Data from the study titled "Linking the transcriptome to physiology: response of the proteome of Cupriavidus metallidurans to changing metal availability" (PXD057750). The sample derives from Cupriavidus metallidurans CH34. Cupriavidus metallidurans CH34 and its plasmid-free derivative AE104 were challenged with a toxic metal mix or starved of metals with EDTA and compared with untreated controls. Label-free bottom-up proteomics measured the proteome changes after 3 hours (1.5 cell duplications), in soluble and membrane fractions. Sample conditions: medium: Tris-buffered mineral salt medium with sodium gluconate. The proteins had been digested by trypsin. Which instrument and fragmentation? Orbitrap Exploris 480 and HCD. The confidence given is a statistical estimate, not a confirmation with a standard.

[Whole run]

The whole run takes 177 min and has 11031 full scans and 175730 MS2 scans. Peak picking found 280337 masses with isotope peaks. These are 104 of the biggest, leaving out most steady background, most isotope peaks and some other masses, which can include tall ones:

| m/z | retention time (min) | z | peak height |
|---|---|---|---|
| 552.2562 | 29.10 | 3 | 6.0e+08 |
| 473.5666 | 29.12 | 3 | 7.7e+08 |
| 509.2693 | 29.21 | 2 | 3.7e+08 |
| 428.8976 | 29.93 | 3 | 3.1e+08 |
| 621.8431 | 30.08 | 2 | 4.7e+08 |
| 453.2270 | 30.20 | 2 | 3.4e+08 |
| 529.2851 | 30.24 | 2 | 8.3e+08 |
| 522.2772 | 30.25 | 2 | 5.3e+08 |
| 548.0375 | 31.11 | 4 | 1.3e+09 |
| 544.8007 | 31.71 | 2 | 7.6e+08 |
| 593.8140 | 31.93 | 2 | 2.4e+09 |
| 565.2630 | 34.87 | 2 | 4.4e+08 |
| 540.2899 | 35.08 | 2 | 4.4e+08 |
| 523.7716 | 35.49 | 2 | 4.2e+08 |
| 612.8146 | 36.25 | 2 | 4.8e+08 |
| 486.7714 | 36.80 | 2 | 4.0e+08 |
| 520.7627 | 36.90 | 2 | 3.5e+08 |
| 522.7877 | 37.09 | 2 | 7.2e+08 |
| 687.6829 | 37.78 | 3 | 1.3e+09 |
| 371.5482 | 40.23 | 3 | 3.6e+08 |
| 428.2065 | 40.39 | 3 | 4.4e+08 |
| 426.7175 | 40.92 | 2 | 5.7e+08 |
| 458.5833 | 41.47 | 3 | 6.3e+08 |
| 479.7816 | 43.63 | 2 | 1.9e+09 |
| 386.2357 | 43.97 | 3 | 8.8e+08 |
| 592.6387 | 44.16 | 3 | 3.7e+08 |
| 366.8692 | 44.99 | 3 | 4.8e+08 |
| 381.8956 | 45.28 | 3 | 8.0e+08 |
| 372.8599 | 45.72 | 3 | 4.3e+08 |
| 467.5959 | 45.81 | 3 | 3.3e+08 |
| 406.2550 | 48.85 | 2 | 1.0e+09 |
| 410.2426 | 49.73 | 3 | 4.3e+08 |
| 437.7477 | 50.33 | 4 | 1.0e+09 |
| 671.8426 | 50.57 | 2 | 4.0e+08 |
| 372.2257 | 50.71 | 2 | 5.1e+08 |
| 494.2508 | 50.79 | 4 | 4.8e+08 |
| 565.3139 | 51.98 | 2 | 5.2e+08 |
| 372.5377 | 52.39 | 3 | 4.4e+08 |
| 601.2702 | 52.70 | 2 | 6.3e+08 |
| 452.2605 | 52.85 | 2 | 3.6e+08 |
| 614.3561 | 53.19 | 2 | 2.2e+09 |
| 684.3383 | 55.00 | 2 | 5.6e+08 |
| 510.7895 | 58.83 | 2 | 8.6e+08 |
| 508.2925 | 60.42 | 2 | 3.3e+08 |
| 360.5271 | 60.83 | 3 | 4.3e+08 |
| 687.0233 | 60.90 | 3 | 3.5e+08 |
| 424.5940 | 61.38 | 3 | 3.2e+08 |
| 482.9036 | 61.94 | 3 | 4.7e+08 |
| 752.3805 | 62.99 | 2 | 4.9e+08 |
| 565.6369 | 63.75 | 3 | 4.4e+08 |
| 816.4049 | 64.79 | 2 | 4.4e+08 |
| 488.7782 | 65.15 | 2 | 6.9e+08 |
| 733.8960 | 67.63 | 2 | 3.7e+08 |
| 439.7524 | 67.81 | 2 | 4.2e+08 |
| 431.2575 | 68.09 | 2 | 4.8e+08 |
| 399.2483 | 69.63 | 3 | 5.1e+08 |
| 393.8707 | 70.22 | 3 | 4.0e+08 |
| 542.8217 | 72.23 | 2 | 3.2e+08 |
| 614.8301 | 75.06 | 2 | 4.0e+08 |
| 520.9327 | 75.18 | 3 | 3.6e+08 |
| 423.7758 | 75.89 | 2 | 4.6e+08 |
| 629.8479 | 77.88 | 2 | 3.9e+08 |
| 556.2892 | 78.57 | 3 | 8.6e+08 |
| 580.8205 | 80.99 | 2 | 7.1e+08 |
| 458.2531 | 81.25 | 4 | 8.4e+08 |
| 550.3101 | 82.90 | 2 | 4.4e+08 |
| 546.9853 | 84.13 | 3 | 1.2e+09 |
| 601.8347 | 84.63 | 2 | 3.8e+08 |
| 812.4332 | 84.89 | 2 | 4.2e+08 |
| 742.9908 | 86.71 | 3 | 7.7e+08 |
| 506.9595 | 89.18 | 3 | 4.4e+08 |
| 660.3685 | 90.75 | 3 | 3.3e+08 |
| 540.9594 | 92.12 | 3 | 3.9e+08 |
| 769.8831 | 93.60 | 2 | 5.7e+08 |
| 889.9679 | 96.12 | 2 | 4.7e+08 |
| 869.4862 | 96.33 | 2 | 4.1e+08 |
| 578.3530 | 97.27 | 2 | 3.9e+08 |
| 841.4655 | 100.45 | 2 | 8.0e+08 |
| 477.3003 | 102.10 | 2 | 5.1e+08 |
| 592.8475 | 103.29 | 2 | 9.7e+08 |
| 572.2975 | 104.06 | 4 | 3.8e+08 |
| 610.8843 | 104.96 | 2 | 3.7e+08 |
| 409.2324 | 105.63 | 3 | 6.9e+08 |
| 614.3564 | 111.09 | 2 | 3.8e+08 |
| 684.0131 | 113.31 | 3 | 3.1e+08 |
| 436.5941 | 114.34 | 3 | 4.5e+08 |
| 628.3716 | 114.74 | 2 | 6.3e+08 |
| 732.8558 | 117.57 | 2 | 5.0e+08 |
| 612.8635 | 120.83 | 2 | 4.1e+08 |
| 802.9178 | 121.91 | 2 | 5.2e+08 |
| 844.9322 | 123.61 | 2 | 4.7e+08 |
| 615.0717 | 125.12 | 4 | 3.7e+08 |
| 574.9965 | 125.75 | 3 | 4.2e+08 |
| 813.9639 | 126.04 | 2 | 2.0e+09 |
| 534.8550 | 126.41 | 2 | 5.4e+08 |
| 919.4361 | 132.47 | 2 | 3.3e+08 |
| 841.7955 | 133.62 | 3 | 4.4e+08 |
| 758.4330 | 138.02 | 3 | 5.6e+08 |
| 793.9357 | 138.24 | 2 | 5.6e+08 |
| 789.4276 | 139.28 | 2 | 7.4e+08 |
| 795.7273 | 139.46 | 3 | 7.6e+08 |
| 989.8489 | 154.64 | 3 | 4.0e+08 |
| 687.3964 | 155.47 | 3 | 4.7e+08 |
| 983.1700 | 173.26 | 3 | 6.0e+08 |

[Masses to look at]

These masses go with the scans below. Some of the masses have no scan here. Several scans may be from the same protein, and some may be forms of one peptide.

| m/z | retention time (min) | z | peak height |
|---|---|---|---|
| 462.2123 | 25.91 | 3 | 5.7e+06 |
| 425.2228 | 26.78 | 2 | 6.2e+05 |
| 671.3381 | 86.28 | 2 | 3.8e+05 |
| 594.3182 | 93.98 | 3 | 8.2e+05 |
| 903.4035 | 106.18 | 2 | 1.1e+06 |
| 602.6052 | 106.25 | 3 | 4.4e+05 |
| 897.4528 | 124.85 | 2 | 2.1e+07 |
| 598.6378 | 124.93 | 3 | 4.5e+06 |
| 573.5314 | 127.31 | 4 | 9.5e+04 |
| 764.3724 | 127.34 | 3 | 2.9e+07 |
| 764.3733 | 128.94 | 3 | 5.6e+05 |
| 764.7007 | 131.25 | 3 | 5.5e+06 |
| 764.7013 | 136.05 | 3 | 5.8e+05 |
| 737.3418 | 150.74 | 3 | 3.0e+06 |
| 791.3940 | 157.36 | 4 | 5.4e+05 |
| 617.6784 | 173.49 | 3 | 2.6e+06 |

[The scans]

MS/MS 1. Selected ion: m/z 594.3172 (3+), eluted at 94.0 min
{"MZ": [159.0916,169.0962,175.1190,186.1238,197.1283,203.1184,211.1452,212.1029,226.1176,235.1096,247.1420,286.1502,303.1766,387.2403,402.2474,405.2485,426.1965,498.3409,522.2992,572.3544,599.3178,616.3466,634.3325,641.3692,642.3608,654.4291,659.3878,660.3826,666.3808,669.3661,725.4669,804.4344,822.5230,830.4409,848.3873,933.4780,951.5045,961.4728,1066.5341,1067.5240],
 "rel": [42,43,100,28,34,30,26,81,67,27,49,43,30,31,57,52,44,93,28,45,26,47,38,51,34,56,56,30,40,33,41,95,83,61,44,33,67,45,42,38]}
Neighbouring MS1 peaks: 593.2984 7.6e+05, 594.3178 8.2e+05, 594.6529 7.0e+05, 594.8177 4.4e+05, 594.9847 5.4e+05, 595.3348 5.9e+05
First choice: KLYPNVDFYS[Dehydrated]GIVQR
Posterior probability: 80%
From: Citrate synthase (gltA, Q1LKG8), if the peptide is right
Annotation: 175.12: y1+; 212.10: internal-PN; 286.15: y2-NH3+; 303.18: y2+; 387.24: b3-H2O+; 402.25: y3+; 405.25: b3+; 426.20: internal-PNVD; 572.35: y5+; 599.32: b5-NH3+; 616.35: b5+; 641.37: y6+; 804.43: y7+; 830.44: b7+; 951.50: y8+; 1066.53: y9+

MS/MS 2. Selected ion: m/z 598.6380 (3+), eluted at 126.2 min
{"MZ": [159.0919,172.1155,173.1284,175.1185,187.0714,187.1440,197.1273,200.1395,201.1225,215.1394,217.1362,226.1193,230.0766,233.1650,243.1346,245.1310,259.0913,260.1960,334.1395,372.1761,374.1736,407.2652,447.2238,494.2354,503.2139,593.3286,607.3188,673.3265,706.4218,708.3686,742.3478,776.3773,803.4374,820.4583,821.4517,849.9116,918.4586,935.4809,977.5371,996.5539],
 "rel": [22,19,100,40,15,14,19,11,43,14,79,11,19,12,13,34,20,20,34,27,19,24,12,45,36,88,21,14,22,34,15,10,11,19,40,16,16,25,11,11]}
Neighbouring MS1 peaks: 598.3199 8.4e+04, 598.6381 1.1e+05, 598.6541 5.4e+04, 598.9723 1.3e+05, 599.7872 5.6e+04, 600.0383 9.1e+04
First choice: MLEEIGSVDNIGEFIK
Posterior probability: 99%
From: Citrate synthase (gltA, Q1LKG8)
Annotation: 217.14: a2+; 245.13: b2+; 260.20: y2+; 334.14: internal-GEF; 372.18: internal-LEE; 374.17: b3+; 407.27: y3+; 447.22: internal-IGEF; 503.21: b4+; 593.33: y5+; 673.33: b6+; 742.35: b7-H2O+; 803.44: y7-NH3+; 820.46: y7+; 918.46: y8-NH3+; 935.48: y8+
Apparently also in the isolation window: SIATSIDQGVLTIGFDR, 3+, precursor 598.32. Ions: 175.12: y1+; 201.12: b2+; 494.24: y4+; 607.32: y5+; 708.37: y6+; 821.45: y7+; 977.54: y9+

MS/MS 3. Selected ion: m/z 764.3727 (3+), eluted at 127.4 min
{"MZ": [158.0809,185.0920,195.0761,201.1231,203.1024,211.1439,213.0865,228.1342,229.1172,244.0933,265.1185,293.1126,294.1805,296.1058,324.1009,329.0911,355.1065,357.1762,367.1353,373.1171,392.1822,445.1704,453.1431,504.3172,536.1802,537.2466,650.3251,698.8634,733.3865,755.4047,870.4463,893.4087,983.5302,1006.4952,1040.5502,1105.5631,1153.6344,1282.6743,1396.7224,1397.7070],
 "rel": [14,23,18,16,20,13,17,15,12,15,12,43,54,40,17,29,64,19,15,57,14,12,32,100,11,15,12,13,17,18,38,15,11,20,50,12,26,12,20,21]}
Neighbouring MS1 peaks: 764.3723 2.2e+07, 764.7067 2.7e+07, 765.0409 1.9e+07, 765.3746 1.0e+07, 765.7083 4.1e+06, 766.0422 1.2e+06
First choice: ETC[Carbamidomethyl]YEVLNELGLHNDPLFK
Posterior probability: 99%
From: Citrate synthase (gltA, Q1LKG8)
Annotation: 201.12: internal-EV-CO; 203.10: a2+; 211.14: internal-PL; 213.09: b2-H2O+; 228.13: internal-LN; 229.12: internal-EV; 244.09: internal-NE; 265.12: internal-YE-CO; 293.11: internal-YE; 294.18: y2+; 296.11: internal-C[Carbamidomethyl]Y-CO; 324.10: internal-C[Carbamidomethyl]Y; 357.18: internal-LNE; 367.14: internal-HND; 373.12: b3-H2O+; 392.18: internal-YEV; 453.14: internal-C[Carbamidomethyl]YE; 504.32: y4+; 536.18: b4-H2O+; 698.86: y12++; 733.39: y6+; 755.40: y13++; 870.45: y7+; 983.53: y8+; 1040.55: y9+; 1153.63: y10+; 1282.67: y11+; 1396.72: y12+

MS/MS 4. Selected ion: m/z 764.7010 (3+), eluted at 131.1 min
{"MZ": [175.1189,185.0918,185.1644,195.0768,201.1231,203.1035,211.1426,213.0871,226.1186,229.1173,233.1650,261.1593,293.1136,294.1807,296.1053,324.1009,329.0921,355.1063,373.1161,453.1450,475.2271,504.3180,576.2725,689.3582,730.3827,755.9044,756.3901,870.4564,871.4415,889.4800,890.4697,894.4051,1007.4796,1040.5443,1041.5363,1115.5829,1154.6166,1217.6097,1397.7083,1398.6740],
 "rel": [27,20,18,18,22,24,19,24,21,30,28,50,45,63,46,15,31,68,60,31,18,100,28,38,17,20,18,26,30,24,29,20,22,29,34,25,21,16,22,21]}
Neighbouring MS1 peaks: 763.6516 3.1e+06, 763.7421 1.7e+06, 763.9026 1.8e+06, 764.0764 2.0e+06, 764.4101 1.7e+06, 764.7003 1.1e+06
Against scan 3, this peptide measures about 0.98 Da heavier. The peaks in common include scan 3's y2+ and y4+. Moved by the same mass, divided by the ion's charge: scan 3's y9+ to 1041.54, y10+ to 1154.62, y12+ to 1397.71, y13++ to 755.90.
First choice: ETC[Carbamidomethyl]YEVLNELGLHN[Deamidated]DPLFK
Posterior probability: 80%
From: Citrate synthase (gltA, Q1LKG8), if the peptide is right
Annotation: 203.10: a2+; 213.09: b2-H2O+; 294.18: y2+; 373.12: b3-H2O+; 453.15: internal-C[Carbamidomethyl]YE; 504.32: y4+; 755.90: y13++; 1041.54: y9+; 1154.62: y10+; 1397.71: y12+

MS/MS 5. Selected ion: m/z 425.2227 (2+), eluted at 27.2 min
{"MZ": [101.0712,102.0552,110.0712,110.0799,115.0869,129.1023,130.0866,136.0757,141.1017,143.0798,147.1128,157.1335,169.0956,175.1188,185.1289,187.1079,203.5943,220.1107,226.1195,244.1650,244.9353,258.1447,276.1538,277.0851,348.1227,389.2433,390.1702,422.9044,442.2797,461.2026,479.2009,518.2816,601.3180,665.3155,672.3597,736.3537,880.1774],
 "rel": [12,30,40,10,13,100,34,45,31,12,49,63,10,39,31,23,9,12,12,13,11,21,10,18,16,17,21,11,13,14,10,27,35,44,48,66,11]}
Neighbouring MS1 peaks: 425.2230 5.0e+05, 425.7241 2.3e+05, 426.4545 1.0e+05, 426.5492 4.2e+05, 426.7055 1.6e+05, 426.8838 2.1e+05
First choice: LAM[Oxidation]ELEK
Posterior probability: 99%
From: Citrate synthase (gltA, Q1LKG8)
Annotation: 102.06: immonium E; 129.10: y1-H2O+; 130.09: y1-NH3+; 147.11: y1+; 157.13: a2+; 185.13: b2+; 258.14: y2-H2O+; 276.15: y2+; 348.12: internal-AM[Oxidation]E; 389.24: y3+; 390.17: internal-M[Oxidation]EL; 461.20: b4+; 518.28: y4+; 601.32: y5-CH4SO+; 665.32: y5+; 672.36: y6-CH4SO+; 736.35: y6+

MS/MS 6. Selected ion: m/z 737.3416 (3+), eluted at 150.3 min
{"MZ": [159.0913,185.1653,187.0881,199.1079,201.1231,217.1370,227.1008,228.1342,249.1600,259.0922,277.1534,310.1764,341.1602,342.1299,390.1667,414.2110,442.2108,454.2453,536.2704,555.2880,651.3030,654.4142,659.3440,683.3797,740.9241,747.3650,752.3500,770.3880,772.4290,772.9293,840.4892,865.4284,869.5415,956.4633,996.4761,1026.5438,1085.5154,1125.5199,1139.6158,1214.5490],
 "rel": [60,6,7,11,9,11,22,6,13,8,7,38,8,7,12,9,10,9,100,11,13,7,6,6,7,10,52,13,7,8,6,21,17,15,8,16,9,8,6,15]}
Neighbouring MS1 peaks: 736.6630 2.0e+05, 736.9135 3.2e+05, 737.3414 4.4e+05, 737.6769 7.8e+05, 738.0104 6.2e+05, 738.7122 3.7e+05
First choice: TPGWISQWEEMITDPEYK
Posterior probability: 99%
From: Citrate synthase (gltA, Q1LKG8)
Annotation: 159.09: immonium W; 199.11: b2+; 201.12: internal-IS; 228.13: a3+; 259.09: internal-EE; 310.18: y2+; 341.16: internal-PGW; 342.13: internal-DPE; 390.17: internal-PEY; 442.21: b4+; 454.25: internal-PGWI; 536.27: y4+; 555.29: b5+; 651.30: y5+; 752.35: y6+; 770.39: b7+; 865.43: y7+; 956.46: b8+; 996.48: y8+; 1085.52: b9+; 1125.52: y9+; 1214.55: b10+

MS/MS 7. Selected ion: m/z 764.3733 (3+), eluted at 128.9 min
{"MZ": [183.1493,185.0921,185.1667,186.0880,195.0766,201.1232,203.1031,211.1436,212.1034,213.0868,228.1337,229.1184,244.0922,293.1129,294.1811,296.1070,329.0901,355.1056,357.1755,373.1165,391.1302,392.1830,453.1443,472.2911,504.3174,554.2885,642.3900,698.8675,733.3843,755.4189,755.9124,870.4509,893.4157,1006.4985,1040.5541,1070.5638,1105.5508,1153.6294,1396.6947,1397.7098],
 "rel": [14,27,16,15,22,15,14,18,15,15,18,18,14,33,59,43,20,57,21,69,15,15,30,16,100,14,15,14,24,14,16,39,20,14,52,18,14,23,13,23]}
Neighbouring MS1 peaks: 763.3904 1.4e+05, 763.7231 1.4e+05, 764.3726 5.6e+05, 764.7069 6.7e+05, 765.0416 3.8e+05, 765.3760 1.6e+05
Same precursor as scan 3, but 2 min later. Recurring here: that scan's y4+, y6+, y7+, y9+, y10+, y12+, y12++ and y13++.
First choice: ETC[Carbamidomethyl]YEVLNELGLHNDPLFK
Posterior probability: 99%
From: Citrate synthase (gltA, Q1LKG8)
Annotation: 183.15: internal-PL-CO; 201.12: internal-EV-CO; 203.10: a2+; 211.14: internal-PL; 213.09: b2-H2O+; 228.13: internal-LN; 229.12: internal-EV; 244.09: internal-NE; 293.11: internal-YE; 294.18: y2+; 357.18: internal-LNE; 373.12: b3-H2O+; 391.13: b3+; 392.18: internal-YEV; 453.14: internal-C[Carbamidomethyl]YE; 504.32: y4+; 698.87: y12++; 733.38: y6+; 755.42: y13++; 870.45: y7+; 1040.55: y9+; 1153.63: y10+; 1396.69: y12+

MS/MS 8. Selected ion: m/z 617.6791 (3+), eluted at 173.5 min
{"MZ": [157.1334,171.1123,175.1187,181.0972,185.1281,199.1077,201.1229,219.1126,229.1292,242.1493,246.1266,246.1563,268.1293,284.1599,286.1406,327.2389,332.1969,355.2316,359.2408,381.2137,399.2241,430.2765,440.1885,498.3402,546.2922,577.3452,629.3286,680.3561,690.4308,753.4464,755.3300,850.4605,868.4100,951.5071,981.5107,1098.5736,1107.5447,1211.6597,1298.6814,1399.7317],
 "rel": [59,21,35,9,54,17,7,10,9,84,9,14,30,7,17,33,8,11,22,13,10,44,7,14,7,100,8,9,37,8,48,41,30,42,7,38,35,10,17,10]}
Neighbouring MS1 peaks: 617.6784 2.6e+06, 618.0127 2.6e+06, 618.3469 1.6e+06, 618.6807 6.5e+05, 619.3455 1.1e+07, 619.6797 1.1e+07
First choice: ALGIPTSLFTC[Carbamidomethyl]IFALAR
Posterior probability: 99%
From: Citrate synthase (gltA, Q1LKG8)
Annotation: 157.13: a2+; 171.11: internal-LG; 175.12: y1+; 181.10: internal-PT-H2O; 185.13: b2+; 199.11: internal-PT; 201.12: internal-SL; 219.11: internal-FA; 229.13: y2-NH3+; 242.15: b3+; 246.16: y2+; 268.13: internal-PTS-H2O; 286.14: internal-PTS; 327.24: a4+; 332.20: internal-IFA; 355.23: b4+; 359.24: y3+; 399.22: internal-IPTS; 430.28: y4+; 546.29: internal-PTSLF; 577.35: y5+; 690.43: y6+; 753.45: b8+; 850.46: y7+; 951.51: y8+; 1098.57: y9+; 1211.66: y10+; 1298.68: y11+; 1399.73: y12+

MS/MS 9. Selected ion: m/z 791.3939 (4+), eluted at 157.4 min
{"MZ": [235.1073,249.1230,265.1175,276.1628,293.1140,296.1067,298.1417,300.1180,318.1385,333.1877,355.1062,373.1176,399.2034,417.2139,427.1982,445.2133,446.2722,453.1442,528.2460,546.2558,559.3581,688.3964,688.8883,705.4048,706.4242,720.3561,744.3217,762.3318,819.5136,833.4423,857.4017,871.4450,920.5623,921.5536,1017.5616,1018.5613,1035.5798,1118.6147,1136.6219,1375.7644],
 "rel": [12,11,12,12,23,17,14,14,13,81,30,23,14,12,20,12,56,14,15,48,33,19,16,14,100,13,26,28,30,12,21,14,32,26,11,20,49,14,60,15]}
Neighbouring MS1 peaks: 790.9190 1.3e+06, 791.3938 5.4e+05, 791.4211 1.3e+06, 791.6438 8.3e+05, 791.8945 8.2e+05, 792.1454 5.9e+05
First choice: ETC[Carbamidomethyl]YEVLNELGLHNDPLFK[Carbamidomethyl]LAMELEK
Posterior probability: 40%
From: Citrate synthase (gltA, Q1LKG8), if the peptide is right
Annotation: 373.12: b3-H2O+; 688.40: y11++; 720.36: y6+; 833.44: y7+; 871.45: y14++; 1018.56: y8+; 1375.76: y11+

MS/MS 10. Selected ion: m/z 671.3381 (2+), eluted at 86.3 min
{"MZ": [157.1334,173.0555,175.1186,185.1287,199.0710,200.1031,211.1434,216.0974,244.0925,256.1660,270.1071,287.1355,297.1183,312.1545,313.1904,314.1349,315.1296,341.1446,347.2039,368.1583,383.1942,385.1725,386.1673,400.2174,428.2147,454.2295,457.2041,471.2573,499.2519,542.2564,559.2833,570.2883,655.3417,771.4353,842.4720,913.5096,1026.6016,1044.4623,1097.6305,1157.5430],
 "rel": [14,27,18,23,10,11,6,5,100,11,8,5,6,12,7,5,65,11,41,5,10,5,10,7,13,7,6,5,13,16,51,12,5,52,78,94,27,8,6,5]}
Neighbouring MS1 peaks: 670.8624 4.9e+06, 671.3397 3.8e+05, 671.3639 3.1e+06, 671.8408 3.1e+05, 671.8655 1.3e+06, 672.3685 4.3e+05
First choice: IALEDEYFVSR
Posterior probability: 90%
From: Citrate synthase (gltA, Q1LKG8)
Annotation: 157.13: a2+; 175.12: y1+; 185.13: b2+; 1044.46: y8+; 1157.54: y9+
Apparently also in the isolation window: DGAALAAVLPDTAR, 2+, precursor 670.86. Ions: 173.06: b2+; 244.09: b3+; 315.13: b4+; 347.20: y3+; 428.21: b5+; 499.25: b6+; 559.28: y5+; 570.29: b7+; 771.44: y7+; 842.47: y8+; 913.51: y9+; 1097.63: y11+

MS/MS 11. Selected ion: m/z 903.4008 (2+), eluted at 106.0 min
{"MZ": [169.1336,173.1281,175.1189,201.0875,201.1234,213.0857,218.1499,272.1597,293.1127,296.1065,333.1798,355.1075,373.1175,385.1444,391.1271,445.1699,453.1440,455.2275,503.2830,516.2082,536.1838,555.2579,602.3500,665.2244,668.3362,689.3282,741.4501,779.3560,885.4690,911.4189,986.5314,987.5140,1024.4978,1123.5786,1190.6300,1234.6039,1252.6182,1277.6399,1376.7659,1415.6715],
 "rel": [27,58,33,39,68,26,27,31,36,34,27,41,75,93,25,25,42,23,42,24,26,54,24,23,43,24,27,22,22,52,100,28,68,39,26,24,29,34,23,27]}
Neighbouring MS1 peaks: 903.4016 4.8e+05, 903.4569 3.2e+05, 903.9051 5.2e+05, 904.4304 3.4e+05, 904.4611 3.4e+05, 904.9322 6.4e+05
Against scan 3, the neutral mass is about 485.31 Da lighter. Shifted by that mass: that scan's y7+ to 385.14 (y3+ here), y10+ to 668.34 (y6+ here), y12+ to 911.42 (y8+ here).
First choice: ETC[Carbamidomethyl]YEVLNELGLHND
Posterior probability: 99%
From: Citrate synthase (gltA, Q1LKG8)
Annotation: 213.09: b2-H2O+; 293.11: internal-YE; 373.12: b3-H2O+; 385.14: y3+; 391.13: b3+; 453.14: internal-C[Carbamidomethyl]YE; 536.18: b4-H2O+; 555.26: y5+; 665.22: b5-H2O+; 668.34: y6+; 779.36: y7-H2O+; 911.42: y8+; 1024.50: y9+; 1123.58: y10+; 1234.60: y11-H2O+; 1252.62: y11+; 1415.67: y12+

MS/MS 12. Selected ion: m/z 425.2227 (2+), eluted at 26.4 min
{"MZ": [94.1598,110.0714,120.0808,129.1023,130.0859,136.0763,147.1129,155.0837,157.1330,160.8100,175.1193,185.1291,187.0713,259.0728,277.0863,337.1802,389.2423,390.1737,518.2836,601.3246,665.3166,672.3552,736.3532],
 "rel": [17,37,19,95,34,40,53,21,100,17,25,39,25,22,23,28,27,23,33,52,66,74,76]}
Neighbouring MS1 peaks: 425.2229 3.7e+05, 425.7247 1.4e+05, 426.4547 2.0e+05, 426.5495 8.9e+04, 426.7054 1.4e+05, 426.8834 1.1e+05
Same precursor as scan 5. Shared peaks include scan 5's b2+, y1+, y3+, y4+, y5+ and y6+.
First choice: LAM[Oxidation]ELEK
Posterior probability: 99%
From: Citrate synthase (gltA, Q1LKG8)
Annotation: 129.10: y1-H2O+; 130.09: y1-NH3+; 147.11: y1+; 157.13: a2+; 185.13: b2+; 259.07: internal-M[Oxidation]E-H2O; 277.09: internal-M[Oxidation]E; 389.24: y3+; 518.28: y4+; 601.32: y5-CH4SO+; 665.32: y5+; 672.36: y6-CH4SO+; 736.35: y6+

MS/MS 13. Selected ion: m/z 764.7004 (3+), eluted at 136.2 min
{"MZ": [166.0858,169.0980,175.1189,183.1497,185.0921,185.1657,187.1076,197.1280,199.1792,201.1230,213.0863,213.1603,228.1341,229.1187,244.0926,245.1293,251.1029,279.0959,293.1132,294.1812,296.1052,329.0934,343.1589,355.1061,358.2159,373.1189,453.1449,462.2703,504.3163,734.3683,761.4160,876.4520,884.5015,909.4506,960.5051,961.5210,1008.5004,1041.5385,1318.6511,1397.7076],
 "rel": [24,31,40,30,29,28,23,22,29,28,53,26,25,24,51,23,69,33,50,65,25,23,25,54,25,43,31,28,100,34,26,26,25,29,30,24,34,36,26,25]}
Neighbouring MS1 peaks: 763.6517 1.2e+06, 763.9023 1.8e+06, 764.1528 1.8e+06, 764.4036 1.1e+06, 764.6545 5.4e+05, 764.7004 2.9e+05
Compared with scan 7, this peptide measures about 0.98 Da heavier. Recurring here: that scan's y2+ and y4+. Moved by the same mass: scan 7's y6+ to 734.37, y9+ to 1041.54.
First choice: ETC[Carbamidomethyl]YEVLNELGLHN[Deamidated]DPLFK
Posterior probability: 85%
From: Citrate synthase (gltA, Q1LKG8)
Annotation: 213.09: b2-H2O+; 294.18: y2+; 373.12: b3-H2O+; 453.14: internal-C[Carbamidomethyl]YE; 504.32: y4+; 734.37: y6+; 1041.54: y9+; 1397.71: y12+

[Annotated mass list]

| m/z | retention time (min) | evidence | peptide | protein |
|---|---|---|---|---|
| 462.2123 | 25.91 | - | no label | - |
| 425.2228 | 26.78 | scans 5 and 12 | LAM[Oxidation]ELEK | gltA |
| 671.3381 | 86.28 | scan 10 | IALEDEYFVSR | gltA |
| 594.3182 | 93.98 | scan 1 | KLYPNVDFYS[Dehydrated]GIVQR (uncertain) | gltA, if the peptide is right |
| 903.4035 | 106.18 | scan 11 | ETC[Carbamidomethyl]YEVLNELGLHND | gltA |
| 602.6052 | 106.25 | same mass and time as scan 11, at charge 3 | ETC[Carbamidomethyl]YEVLNELGLHND | gltA |
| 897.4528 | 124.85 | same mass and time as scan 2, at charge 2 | MLEEIGSVDNIGEFIK | gltA |
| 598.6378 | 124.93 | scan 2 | MLEEIGSVDNIGEFIK | gltA |
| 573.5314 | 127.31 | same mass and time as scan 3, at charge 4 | ETC[Carbamidomethyl]YEVLNELGLHNDPLFK | gltA |
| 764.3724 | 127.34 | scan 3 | ETC[Carbamidomethyl]YEVLNELGLHNDPLFK | gltA |
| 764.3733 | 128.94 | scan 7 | ETC[Carbamidomethyl]YEVLNELGLHNDPLFK | gltA |
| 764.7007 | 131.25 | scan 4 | ETC[Carbamidomethyl]YEVLNELGLHN[Deamidated]DPLFK (uncertain) | gltA, if the peptide is right |
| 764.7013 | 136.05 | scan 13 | ETC[Carbamidomethyl]YEVLNELGLHN[Deamidated]DPLFK | gltA |
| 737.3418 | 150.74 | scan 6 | TPGWISQWEEMITDPEYK | gltA |
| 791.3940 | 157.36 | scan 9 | ETC[Carbamidomethyl]YEVLNELGLHNDPLFK[Carbamidomethyl]LAMELEK (only a guess) | gltA, if the peptide is right |
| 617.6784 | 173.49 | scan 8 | ALGIPTSLFTC[Carbamidomethyl]IFALAR | gltA |

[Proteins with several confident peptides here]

- Scans 2, 3, 5, 6, 7, 8, 10, 11, 12 and 13: 7 peptides of Citrate synthase (gltA, Q1LKG8). These scans cover residues 279-294, 325-361 and 377-411 of its 433 residues. Scans 1, 4 and 9 may belong here too.